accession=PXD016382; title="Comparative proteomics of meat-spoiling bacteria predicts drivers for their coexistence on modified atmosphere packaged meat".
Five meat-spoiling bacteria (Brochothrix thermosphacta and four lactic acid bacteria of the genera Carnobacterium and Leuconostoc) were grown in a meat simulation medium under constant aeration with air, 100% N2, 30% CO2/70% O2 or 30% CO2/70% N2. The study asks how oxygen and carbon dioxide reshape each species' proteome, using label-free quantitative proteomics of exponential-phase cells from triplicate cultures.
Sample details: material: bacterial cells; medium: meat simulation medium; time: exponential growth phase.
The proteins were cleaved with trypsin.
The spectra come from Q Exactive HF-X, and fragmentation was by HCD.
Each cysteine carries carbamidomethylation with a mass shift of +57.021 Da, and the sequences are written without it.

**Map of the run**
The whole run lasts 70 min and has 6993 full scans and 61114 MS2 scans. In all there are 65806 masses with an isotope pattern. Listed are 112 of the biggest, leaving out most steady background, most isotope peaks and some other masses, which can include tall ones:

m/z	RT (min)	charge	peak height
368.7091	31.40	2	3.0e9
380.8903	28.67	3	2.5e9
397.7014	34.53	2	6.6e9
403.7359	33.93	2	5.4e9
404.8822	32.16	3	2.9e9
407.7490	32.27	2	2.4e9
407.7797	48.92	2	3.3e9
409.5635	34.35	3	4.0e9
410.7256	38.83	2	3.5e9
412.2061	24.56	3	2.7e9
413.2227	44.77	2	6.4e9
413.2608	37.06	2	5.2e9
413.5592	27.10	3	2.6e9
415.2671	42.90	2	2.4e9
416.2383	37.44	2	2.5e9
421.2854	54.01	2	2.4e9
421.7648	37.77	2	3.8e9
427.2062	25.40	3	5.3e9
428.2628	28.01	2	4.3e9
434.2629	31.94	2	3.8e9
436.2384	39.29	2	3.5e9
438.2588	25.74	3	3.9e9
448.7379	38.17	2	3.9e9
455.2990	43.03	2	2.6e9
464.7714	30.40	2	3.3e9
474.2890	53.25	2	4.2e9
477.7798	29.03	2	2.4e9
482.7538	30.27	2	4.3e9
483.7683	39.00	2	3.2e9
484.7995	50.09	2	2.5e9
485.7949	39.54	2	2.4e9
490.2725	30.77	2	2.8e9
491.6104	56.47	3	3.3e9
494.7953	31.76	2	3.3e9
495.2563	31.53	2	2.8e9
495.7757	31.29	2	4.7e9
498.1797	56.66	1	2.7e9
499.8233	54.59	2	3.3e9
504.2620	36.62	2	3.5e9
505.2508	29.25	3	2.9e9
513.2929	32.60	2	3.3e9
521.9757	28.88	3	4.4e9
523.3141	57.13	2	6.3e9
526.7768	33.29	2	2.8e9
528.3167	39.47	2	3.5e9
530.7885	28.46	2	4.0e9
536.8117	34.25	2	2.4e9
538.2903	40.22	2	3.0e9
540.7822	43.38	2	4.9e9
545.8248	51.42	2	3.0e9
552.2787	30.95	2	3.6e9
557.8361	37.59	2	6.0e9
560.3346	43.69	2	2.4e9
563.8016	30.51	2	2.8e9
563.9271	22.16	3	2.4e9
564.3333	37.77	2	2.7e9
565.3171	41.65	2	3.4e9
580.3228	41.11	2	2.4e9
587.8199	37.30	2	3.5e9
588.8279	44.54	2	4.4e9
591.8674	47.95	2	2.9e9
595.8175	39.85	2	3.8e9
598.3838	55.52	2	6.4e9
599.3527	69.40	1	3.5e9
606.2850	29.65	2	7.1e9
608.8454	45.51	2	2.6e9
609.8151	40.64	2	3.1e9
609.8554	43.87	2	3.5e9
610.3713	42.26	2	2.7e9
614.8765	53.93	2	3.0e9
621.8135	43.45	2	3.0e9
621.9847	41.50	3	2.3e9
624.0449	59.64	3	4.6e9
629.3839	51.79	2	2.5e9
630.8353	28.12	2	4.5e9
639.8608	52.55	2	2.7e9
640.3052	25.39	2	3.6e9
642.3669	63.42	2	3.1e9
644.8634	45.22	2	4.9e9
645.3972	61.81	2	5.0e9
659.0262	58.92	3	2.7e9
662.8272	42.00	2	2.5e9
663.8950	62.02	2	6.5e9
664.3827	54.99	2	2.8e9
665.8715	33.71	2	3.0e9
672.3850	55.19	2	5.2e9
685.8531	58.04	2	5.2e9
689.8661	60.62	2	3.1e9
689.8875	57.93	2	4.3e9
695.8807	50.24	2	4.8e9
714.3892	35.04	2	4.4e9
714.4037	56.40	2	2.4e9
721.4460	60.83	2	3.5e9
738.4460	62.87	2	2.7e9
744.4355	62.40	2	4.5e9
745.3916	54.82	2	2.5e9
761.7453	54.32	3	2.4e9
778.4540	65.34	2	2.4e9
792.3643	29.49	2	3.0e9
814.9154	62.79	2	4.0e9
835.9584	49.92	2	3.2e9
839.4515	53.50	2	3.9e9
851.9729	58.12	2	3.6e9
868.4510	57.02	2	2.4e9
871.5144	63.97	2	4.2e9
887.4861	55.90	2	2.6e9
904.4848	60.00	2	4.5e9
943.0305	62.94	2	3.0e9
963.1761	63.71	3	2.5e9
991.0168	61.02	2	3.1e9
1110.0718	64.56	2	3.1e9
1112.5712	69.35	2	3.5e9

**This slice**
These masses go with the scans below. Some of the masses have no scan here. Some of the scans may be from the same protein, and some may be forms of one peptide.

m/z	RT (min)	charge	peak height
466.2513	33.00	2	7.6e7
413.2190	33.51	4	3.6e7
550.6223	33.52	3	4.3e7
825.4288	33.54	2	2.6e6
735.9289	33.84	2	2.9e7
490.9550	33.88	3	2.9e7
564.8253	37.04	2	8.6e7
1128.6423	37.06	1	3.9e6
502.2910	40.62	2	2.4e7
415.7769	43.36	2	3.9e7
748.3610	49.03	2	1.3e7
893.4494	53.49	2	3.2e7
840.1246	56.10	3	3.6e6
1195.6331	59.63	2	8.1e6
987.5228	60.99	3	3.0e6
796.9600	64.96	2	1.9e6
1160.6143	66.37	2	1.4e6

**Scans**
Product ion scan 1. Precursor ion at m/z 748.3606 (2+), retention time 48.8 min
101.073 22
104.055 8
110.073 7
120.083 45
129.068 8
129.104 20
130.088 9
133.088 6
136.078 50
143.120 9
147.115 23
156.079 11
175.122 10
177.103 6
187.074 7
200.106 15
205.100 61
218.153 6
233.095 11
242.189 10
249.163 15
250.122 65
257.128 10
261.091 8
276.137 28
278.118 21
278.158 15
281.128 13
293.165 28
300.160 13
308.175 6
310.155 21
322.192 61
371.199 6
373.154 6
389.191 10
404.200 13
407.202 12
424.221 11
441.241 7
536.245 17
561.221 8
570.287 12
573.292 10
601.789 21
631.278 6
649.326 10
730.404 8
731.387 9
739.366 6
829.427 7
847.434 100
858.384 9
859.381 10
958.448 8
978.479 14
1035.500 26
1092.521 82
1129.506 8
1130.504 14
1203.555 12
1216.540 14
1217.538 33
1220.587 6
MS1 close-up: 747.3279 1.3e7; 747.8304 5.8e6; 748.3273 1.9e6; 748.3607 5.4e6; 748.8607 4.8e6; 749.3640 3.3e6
Proposed sequence: FGAQGGMPTLEEMK
Confidence: 99%
From: Ribokinase (rbsK, A0A7Z8CX20)
Fragment ions:
147.115: y(1) +K
278.158: y(2) +M
407.202: y(3) +E
536.245: y(4) +E
649.326: y(5) +L
847.434: y(7) +PT
424.221: y(7) 2+
978.479: y(8) +M
1035.500: y(9) +G
1092.521: y(10) +G
1220.587: y(11) +Q
205.100: b(2) +FG
276.137: b(3) +A
404.200: b(4) +Q
129.104: y(1)-H2O
130.088: y(1)-NH3
389.191: y(3)-H2O
829.427: y(7)-H2O
1203.555: y(11)-NH3
601.789: y(11)-H2O 2+
631.278: b(7)-H2O
177.103: a(2)
129.068: int GA
200.106: int AQ
257.128: int GAQ
441.241: int PTLE
570.287: int PTLEE
101.073: imm. Q
104.055: imm. M
120.083: imm. F

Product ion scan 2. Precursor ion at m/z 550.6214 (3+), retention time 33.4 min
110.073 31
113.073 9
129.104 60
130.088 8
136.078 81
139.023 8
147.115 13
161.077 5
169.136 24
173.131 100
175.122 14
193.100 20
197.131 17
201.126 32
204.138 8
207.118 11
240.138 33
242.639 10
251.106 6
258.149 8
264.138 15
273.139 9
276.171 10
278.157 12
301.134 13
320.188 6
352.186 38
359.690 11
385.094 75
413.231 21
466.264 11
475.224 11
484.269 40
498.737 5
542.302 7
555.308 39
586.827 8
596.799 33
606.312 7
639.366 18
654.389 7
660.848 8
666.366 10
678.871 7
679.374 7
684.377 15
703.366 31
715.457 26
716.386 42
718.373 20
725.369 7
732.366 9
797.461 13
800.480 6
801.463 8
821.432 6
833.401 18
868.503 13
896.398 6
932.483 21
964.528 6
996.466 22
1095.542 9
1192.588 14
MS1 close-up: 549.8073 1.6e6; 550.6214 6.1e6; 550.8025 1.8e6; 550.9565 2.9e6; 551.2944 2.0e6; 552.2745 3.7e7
Proposed sequence: SIEKPVYDYAAHTR
Confidence: 99%
From: Uridine kinase (udk, A0AAW8RC54)
Fragment ions:
175.122: y(1) +R
276.171: y(2) +T
413.231: y(3) +H
207.118: y(3) 2+
484.269: y(4) +A
242.639: y(4) 2+
555.308: y(5) +A
278.157: y(5) 2+
718.373: y(6) +Y
359.690: y(6) 2+
833.401: y(7) +D
996.466: y(8) +Y
498.737: y(8) 2+
1192.588: y(10) +PV
596.799: y(10) 2+
660.848: y(11) 2+ +K
725.369: y(12) 2+ +E
201.126: b(2) +SI
654.389: b(6)
932.483: b(8) +YD
1095.542: b(9) +Y
173.131: a(2)
169.136: int PV-CO
197.131: int PV
240.138: int EK-H2O
258.149: int EK
475.224: int PVYD
110.073: imm. H
136.078: imm. Y

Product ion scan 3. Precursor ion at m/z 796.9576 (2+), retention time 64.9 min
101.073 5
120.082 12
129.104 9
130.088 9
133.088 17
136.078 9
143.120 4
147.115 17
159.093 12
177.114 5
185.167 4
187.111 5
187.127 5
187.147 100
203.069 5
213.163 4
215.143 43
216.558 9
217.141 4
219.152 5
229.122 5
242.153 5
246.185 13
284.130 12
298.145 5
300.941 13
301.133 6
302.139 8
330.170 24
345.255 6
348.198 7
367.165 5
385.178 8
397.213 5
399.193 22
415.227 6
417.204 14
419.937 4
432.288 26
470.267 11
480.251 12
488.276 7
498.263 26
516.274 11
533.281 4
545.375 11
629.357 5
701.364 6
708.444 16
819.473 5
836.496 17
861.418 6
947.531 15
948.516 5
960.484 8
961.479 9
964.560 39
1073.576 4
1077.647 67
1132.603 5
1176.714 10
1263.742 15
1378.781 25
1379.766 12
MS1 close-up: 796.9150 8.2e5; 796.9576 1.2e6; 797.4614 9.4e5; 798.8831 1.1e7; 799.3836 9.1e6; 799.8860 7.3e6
Proposed sequence: TLDSVIQQYLSVVK
Confidence: 99%
From: Uridine kinase (udk, A0AAW8RC54)
Fragment ions:
147.115: y(1) +K
246.185: y(2) +V
345.255: y(3) +V
432.288: y(4) +S
545.375: y(5) +L
708.444: y(6) +Y
836.496: y(7) +Q
964.560: y(8) +Q
1077.647: y(9) +I
1176.714: y(10) +V
1263.742: y(11) +S
1378.781: y(12) +D
215.143: b(2) +TL
330.170: b(3) +D
417.204: b(4) +S
516.274: b(5) +V
629.357: b(6) +I
129.104: y(1)-H2O
130.088: y(1)-NH3
819.473: y(7)-NH3
947.531: y(8)-NH3
399.193: b(4)-H2O
498.263: b(5)-H2O
187.147: a(2)
488.276: a(5)
185.167: int VI-CO
187.111: int SV
203.069: int DS
213.163: int VI
229.122: int LD
242.153: int IQ
284.130: int DSV-H2O
302.139: int DSV
415.227: int LDSV
533.281: int IQQY
101.073: imm. Q
136.078: imm. Y

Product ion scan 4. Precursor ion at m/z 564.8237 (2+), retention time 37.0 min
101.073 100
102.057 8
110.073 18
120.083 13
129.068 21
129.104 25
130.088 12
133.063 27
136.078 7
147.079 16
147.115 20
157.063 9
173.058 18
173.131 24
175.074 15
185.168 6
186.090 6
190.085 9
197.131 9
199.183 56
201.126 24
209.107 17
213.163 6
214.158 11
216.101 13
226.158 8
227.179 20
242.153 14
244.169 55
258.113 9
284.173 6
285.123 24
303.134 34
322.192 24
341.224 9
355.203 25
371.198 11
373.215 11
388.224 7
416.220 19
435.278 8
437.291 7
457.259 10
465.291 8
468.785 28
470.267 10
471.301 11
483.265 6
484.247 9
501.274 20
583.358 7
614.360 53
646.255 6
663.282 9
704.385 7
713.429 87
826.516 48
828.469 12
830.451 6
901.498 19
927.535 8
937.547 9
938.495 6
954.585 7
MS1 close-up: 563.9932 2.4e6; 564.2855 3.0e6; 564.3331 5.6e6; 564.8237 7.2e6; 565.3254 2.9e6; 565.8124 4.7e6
Proposed sequence: SSQIVLQEPK
Confidence: 99%
From: Uridine kinase (udk, A0AAW8RC54)
Fragment ions:
147.115: y(1) +K
244.169: y(2) +P
373.215: y(3) +E
501.274: y(4) +Q
614.360: y(5) +L
713.429: y(6) +V
826.516: y(7) +I
175.074: b(2) +SS
303.134: b(3) +Q
416.220: b(4) +I
129.104: y(1)-H2O
130.088: y(1)-NH3
226.158: y(2)-H2O
355.203: y(3)-H2O
483.265: y(4)-H2O
484.247: y(4)-NH3
937.547: y(8)-NH3
468.785: y(8)-H2O 2+
157.063: b(2)-H2O
285.123: b(3)-H2O
147.079: a(2)
388.224: a(4)
185.168: int IV-CO
213.163: int IV
214.158: int QI-CO
216.101: int SQ
242.153: int QI
258.113: int QE
341.224: int QIV
371.198: int LQE
470.267: int VLQE
101.073: imm. Q
102.057: imm. E

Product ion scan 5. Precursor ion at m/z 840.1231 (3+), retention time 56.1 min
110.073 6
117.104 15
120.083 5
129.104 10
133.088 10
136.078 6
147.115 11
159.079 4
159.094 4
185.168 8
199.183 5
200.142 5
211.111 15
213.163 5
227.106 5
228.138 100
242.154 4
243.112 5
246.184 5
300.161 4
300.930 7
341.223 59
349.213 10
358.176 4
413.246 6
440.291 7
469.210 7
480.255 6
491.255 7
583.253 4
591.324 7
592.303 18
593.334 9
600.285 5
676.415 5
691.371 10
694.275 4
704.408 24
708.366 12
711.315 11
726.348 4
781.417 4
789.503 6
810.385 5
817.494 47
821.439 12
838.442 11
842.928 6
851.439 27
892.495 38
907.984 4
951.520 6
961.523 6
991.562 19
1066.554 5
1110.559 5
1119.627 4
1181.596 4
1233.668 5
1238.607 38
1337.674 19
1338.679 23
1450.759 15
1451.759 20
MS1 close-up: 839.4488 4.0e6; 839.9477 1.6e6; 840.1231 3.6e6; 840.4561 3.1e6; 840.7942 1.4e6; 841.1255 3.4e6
Proposed sequence: KYADLIIPEGGQNQVAIDLMTTK
Confidence: 99%
From: Uridine kinase (udk, A0AAW8RC54)
Fragment ions:
147.115: y(1) +K
349.213: y(3) +TT
480.255: y(4) +M
708.366: y(6) +DL
892.495: y(8) +AI
991.562: y(9) +V
1119.627: y(10) +Q
1233.668: y(11) +N
851.439: y(16) 2+
907.984: y(17) 2+ +I
591.324: b(5)
704.408: b(6) +I
817.494: b(7) +I
129.104: y(1)-H2O
842.928: y(16)-NH3 2+
691.371: b(13)-H2O 2+
676.415: a(6)
789.503: a(7)
243.112: int GGQ
300.161: int ADL
413.246: int ADLI
469.210: int PEGGQ
583.253: int PEGGQN
136.078: imm. Y
Further peaks fit a co-eluting peptide: VQLVGDDLFVTNTEK (2+), giving b(2) 228.138, b(3) 341.223, b(4) 440.291, y(4) 491.255, y(5) 592.303, y(7) 838.442, y(9) 1066.554, y(11) 1238.607, y(12) 1337.674, y(13) 1450.759

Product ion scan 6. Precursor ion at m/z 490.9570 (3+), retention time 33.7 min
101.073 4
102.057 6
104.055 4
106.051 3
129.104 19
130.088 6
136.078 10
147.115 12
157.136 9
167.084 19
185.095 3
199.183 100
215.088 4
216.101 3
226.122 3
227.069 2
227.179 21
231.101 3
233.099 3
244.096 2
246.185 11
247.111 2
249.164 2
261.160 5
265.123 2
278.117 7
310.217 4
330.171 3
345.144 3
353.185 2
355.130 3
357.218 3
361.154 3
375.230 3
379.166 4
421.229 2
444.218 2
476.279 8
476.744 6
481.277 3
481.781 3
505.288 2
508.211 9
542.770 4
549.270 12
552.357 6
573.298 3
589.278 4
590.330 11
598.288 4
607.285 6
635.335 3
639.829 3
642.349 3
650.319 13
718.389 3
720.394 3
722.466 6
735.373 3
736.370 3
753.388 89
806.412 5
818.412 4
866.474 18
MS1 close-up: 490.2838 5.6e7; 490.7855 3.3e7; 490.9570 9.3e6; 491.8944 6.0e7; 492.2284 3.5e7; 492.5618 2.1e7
Proposed sequence: NKPIVIGVTGGSGSGK
Confidence: 90%
From: Uridine kinase (udk, A0AAW8RC54)
Fragment ions:
147.115: y(1) +K
549.270: y(7)
650.319: y(8) +T
806.412: y(10) +GV
552.357: b(5)
722.466: b(7) +IG
129.104: y(1)-H2O
130.088: y(1)-NH3
226.122: b(2)-NH3

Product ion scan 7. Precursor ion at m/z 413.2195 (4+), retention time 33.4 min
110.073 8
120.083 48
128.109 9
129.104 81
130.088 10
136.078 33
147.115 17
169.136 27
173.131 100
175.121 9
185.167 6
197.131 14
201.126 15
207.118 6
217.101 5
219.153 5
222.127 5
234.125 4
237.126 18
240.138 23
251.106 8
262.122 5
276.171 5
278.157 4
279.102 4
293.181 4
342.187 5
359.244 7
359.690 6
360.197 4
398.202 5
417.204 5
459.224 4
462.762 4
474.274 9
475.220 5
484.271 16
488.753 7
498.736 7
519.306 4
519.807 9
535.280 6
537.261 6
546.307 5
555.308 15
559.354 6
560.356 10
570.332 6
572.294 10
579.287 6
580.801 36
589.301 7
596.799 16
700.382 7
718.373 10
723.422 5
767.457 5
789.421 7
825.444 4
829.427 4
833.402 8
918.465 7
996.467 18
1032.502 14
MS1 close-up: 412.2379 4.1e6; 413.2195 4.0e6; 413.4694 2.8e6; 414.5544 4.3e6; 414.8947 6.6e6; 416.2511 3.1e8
Same neutral mass as scan 2, at another charge and at about the same time. Recurring here: that scan's y(5), y(5) 2+, y(6), y(6) 2+, y(7), y(8), y(8) 2+ and y(10) 2+.
Proposed sequence: SIEKPVYDYAAHTR
Confidence: 99%
From: Uridine kinase (udk, A0AAW8RC54)
Fragment ions:
175.121: y(1) +R
276.171: y(2) +T
207.118: y(3) 2+ +H
484.271: y(4) +A
555.308: y(5) +A
278.157: y(5) 2+
718.373: y(6) +Y
359.690: y(6) 2+
833.402: y(7) +D
417.204: y(7) 2+
996.467: y(8) +Y
498.736: y(8) 2+
596.799: y(10) 2+ +PV
398.202: y(10) 3+
201.126: b(2) +SI
234.125: y(4)-NH3 2+
173.131: a(2)
360.197: int PVY
110.073: imm. H
136.078: imm. Y

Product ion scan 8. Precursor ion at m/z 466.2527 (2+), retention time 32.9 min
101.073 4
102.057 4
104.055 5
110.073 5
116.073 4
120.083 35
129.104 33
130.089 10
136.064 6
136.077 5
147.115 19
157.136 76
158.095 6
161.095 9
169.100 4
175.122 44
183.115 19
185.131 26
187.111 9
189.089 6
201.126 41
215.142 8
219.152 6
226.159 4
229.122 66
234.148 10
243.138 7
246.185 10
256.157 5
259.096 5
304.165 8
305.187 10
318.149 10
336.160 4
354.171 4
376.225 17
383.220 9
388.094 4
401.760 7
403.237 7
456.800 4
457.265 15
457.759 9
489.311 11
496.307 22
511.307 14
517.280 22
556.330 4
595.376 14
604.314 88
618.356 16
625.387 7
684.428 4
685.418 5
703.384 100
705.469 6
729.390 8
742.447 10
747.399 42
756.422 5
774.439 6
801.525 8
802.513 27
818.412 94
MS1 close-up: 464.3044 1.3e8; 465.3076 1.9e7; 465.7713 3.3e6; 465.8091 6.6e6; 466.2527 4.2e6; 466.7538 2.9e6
Proposed sequence: IDVSNVER
Confidence: 99%
From: Ribokinase (rbsK, A0A7Z8CX20)
Fragment ions:
175.122: y(1) +R
304.165: y(2) +E
403.237: y(3) +V
517.280: y(4) +N
604.314: y(5) +S
703.384: y(6) +V
818.412: y(7) +D
229.122: b(2) +ID
158.095: y(1)-NH3
201.126: a(2)
169.100: int VS-H2O
187.111: int VS
102.057: imm. E
Further peaks fit a co-eluting peptide: ALEEIAASK (2+), giving y(1) 147.115, b(2) 185.131, y(2) 234.148, y(3) 305.187, y(4) 376.225, y(5) 489.311, y(6) 618.356, y(7) 747.399

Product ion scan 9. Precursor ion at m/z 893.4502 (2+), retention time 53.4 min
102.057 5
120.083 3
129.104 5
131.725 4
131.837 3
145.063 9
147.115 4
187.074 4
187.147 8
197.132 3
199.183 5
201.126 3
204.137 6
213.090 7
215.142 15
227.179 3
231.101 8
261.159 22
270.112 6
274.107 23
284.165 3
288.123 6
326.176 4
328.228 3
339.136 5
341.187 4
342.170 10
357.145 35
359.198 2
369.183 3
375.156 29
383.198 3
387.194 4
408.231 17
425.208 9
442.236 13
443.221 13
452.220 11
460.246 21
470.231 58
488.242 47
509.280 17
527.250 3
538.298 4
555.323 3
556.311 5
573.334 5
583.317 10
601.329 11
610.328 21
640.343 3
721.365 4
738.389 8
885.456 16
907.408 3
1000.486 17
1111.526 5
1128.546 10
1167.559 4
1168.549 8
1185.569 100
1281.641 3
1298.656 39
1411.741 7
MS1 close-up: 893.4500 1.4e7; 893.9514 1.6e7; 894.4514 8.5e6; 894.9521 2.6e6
Proposed sequence: SGETLIGQDFQTTFGGK
Confidence: 99%
From: Ribokinase (rbsK, A0A7Z8CX20)
Fragment ions:
147.115: y(1) +K
204.137: y(2) +G
261.159: y(3) +G
408.231: y(4) +F
509.280: y(5) +T
610.328: y(6) +T
738.389: y(7) +Q
885.456: y(8) +F
1000.486: y(9) +D
1128.546: y(10) +Q
1185.569: y(11) +G
1298.656: y(12) +I
1411.741: y(13) +L
145.063: b(2) +SG
274.107: b(3) +E
375.156: b(4) +T
488.242: b(5) +L
601.329: b(6) +I
129.104: y(1)-H2O
721.365: y(7)-NH3
1111.526: y(10)-NH3
1167.559: y(11)-H2O
1168.549: y(11)-NH3
1281.641: y(12)-NH3
357.145: b(4)-H2O
470.231: b(5)-H2O
583.317: b(6)-H2O
640.343: b(7)-H2O
460.246: a(5)
573.334: a(6)
187.074: int GE
187.147: int TL-CO
197.132: int TL-H2O
199.183: int LI-CO
213.090: int ET-H2O
215.142: int TL
227.179: int LI
231.101: int ET
270.112: int GET-H2O
288.123: int GET
328.228: int TLI
102.057: imm. E
120.083: imm. F

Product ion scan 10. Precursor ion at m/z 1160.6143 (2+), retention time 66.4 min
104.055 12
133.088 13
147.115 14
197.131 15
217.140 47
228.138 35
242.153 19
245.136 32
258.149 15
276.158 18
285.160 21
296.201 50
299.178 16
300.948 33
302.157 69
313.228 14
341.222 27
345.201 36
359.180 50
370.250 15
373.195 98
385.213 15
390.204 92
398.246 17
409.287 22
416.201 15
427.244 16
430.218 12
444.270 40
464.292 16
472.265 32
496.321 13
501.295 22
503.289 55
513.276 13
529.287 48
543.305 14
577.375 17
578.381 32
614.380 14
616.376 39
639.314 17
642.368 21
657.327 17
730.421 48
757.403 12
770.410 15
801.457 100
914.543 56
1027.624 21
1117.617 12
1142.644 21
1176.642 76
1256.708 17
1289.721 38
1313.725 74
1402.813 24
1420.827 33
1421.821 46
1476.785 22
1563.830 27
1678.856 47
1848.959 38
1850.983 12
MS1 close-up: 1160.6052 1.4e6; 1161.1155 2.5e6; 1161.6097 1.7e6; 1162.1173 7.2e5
Proposed sequence: MIGAVGIDSYGNDIIANLINEK
Confidence: 99%
From: Ribokinase (rbsK, A0A7Z8CX20)
Fragment ions:
147.115: y(1) +K
276.158: y(2) +E
390.204: y(3) +N
503.289: y(4) +I
616.376: y(5) +L
730.421: y(6) +N
801.457: y(7) +A
914.543: y(8) +I
1027.624: y(9) +I
1142.644: y(10) +D
1256.708: y(11) +N
1313.725: y(12) +G
1476.785: y(13) +Y
1563.830: y(14) +S
1678.856: y(15) +D
1848.959: y(17) +GI
245.136: b(2) +MI
302.157: b(3) +G
373.195: b(4) +A
472.265: b(5) +V
529.287: b(6) +G
642.368: b(7) +I
757.403: b(8) +D
258.149: y(2)-H2O
217.140: a(2)
345.201: a(4)
444.270: a(5)
501.295: a(6)
614.380: a(7)
228.138: int NL
242.153: int IGA
285.160: int GAVG
341.222: int NLI
385.213: int VGID
104.055: imm. M

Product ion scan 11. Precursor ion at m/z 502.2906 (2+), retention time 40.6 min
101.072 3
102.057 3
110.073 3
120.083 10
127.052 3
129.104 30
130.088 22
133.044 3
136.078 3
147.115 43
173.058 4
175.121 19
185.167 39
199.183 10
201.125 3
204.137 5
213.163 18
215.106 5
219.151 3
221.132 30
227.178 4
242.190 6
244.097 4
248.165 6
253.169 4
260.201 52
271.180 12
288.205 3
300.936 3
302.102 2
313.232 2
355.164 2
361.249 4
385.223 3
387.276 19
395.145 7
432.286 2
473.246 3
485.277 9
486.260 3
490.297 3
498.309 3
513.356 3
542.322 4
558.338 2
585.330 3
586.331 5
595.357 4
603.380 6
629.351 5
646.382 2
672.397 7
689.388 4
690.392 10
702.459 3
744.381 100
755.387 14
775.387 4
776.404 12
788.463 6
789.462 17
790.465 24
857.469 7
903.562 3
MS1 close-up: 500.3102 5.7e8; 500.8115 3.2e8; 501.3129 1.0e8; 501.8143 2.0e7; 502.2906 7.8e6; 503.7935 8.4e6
Proposed sequence: LRDLMDIK
Confidence: 99%
From: Uridine kinase (udk, A0AAW8RC54)
Fragment ions:
147.115: y(1) +K
260.201: y(2) +I
385.223: b(3) +LRD
498.309: b(4) +L
629.351: b(5) +M
744.381: b(6) +D
857.469: b(7) +I
129.104: y(1)-H2O
130.088: y(1)-NH3
242.190: y(2)-H2O
253.169: b(2)-NH3
473.246: int LMDI
Further peaks fit a co-eluting peptide: TFCYALTK (2+), giving y(2) 248.165, y(3) 361.249, y(4) 432.286, y(5) 595.357, y(6) 755.387

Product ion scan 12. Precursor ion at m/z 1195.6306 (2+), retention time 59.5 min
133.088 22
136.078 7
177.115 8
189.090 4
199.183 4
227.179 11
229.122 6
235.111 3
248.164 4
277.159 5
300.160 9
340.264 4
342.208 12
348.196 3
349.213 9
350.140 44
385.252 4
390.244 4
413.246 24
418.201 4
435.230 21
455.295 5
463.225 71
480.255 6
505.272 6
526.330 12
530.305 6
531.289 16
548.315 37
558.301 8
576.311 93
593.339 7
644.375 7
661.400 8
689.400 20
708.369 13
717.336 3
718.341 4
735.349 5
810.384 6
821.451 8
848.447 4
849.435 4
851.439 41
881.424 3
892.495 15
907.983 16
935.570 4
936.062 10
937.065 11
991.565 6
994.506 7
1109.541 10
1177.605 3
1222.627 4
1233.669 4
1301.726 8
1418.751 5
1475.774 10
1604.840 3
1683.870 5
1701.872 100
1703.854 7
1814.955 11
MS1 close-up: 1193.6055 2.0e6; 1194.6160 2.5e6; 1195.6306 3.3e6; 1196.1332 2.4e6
Compared with scan 5, the neutral mass is about 128.10 Da lighter. Shared peaks include that scan's y(3), y(4), y(6), y(8), y(9), y(11), y(16) 2+ and y(17) 2+. Shifted by that mass: scan 5's b(5) to 463.225 (b(4) here), b(6) to 576.311 (b(5) here), b(7) to 689.400 (b(6) here).
Proposed sequence: YADLIIPEGGQNQVAIDLMTTK
Confidence: 99%
From: Uridine kinase (udk, A0AAW8RC54)
Fragment ions:
248.164: y(2) +TK
349.213: y(3) +T
480.255: y(4) +M
593.339: y(5) +L
708.369: y(6) +D
821.451: y(7) +I
892.495: y(8) +A
991.565: y(9) +V
1233.669: y(11) +NQ
1418.751: y(13) +GQ
1475.774: y(14) +G
1701.872: y(16) +PE
851.439: y(16) 2+
1814.955: y(17) +I
907.983: y(17) 2+
235.111: b(2) +YA
350.140: b(3) +D
463.225: b(4) +L
576.311: b(5) +I
689.400: b(6) +I
1683.870: y(16)-H2O
558.301: b(5)-H2O
435.230: a(4)
548.315: a(5)
661.400: a(6)
199.183: int LI-CO
227.179: int LI
229.122: int DL
300.160: int ADL
340.264: int LII
342.208: int DLI
413.246: int ADLI
455.295: int DLII
136.078: imm. Y

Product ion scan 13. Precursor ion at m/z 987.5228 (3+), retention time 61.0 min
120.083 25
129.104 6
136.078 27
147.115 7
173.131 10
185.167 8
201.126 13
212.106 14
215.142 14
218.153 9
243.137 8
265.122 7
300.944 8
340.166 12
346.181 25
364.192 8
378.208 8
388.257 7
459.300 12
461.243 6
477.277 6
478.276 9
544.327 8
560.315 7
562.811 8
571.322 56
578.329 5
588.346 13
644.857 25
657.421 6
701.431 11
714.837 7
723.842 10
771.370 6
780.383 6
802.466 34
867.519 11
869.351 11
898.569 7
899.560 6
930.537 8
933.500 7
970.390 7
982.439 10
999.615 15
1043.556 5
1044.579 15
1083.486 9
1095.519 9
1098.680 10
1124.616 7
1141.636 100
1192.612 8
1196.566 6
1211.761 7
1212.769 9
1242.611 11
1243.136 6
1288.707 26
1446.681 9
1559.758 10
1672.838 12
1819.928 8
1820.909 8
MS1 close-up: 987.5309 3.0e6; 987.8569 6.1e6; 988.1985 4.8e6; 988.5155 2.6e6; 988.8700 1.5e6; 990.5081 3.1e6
Proposed sequence: VTYLTPNEHEFDLLFPNQTLEAGLAK
Confidence: 99%
From: Ribokinase (rbsK, A0A7Z8CX20)
Fragment ions:
147.115: y(1) +K
218.153: y(2) +A
388.257: y(4) +GL
459.300: y(5) +A
588.346: y(6) +E
701.431: y(7) +L
930.537: y(9) +QT
1044.579: y(10) +N
1141.636: y(11) +P
571.322: y(11) 2+
1288.707: y(12) +F
644.857: y(12) 2+
201.126: b(2) +VT
364.192: b(3) +Y
477.277: b(4) +L
578.329: b(5) +T
1446.681: b(12)
723.842: b(12) 2+
1559.758: b(13) +L
780.383: b(13) 2+
1672.838: b(14) +L
1819.928: b(15) +F
129.104: y(1)-H2O
1124.616: y(11)-NH3
562.811: y(11)-NH3 2+
346.181: b(3)-H2O
560.315: b(5)-H2O
714.837: b(12)-H2O 2+
771.370: b(13)-H2O 2+
173.131: a(2)
212.106: int PN
215.142: int LT
243.137: int LE
265.122: int TY
340.166: int PNQ
378.208: int TYL
120.083: imm. F
136.078: imm. Y

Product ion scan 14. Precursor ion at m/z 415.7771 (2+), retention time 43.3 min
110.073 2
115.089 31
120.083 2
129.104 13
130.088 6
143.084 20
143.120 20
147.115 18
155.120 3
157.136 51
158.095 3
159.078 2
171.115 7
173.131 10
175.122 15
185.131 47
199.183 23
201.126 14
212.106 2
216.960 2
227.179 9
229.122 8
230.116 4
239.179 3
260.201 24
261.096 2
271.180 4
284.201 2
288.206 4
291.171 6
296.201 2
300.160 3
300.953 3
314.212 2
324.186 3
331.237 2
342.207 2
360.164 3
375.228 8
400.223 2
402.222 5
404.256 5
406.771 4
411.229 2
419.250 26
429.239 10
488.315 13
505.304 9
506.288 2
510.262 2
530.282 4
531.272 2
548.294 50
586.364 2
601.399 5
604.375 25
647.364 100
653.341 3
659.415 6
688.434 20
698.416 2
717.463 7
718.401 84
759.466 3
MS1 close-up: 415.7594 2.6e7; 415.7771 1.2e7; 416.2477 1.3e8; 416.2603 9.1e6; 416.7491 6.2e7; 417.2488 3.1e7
Proposed sequence: LLVTLGSK
Confidence: 90%
From: Ribokinase (rbsK, A0A7Z8CX20)
Fragment ions:
147.115: y(1) +K
291.171: y(3) +GS
404.256: y(4) +L
505.304: y(5) +T
604.375: y(6) +V
717.463: y(7) +L
227.179: b(2) +LL
129.104: y(1)-H2O
130.088: y(1)-NH3
586.364: y(6)-H2O
199.183: a(2)
406.771: parent-H2O 2+
Further peaks fit a co-eluting peptide: IAVEMLR (2+), giving y(1) 175.122, b(2) 185.131, b(3) 284.201, y(2) 288.206, y(3) 419.250, y(4) 548.294, y(5) 647.364, y(6) 718.401

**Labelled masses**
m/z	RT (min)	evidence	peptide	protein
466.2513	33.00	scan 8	IDVSNVER	rbsK
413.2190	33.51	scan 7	SIEKPVYDYAAHTR	udk
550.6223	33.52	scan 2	SIEKPVYDYAAHTR	udk
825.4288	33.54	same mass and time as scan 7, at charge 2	SIEKPVYDYAAHTR	udk
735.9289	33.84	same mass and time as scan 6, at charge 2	NKPIVIGVTGGSGSGK	udk
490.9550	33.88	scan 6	NKPIVIGVTGGSGSGK	udk
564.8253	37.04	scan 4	SSQIVLQEPK	udk
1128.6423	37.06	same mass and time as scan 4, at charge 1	SSQIVLQEPK	udk
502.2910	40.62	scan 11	LRDLMDIK	udk
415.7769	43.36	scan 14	LLVTLGSK	rbsK
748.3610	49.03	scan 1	FGAQGGMPTLEEMK	rbsK
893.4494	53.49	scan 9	SGETLIGQDFQTTFGGK	rbsK
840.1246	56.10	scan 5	KYADLIIPEGGQNQVAIDLMTTK	udk
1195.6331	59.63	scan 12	YADLIIPEGGQNQVAIDLMTTK	udk
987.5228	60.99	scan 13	VTYLTPNEHEFDLLFPNQTLEAGLAK	rbsK
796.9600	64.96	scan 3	TLDSVIQQYLSVVK	udk
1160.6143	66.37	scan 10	MIGAVGIDSYGNDIIANLINEK	rbsK

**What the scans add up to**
- Scans 1, 8, 9, 10, 13 and 14: 6 peptides of Ribokinase (rbsK, A0A7Z8CX20). These scans cover residues 24-40, 57-86, 177-202, 207-214 and 276-289 of its 301 residues.
- Scans 2, 3, 4, 5, 6, 7, 11 and 12: 7 peptides of Uridine kinase (udk, A0AAW8RC54). These scans cover residues 4-19, 83-106, 122-129, 154-167 and 179-201 of its 209 residues.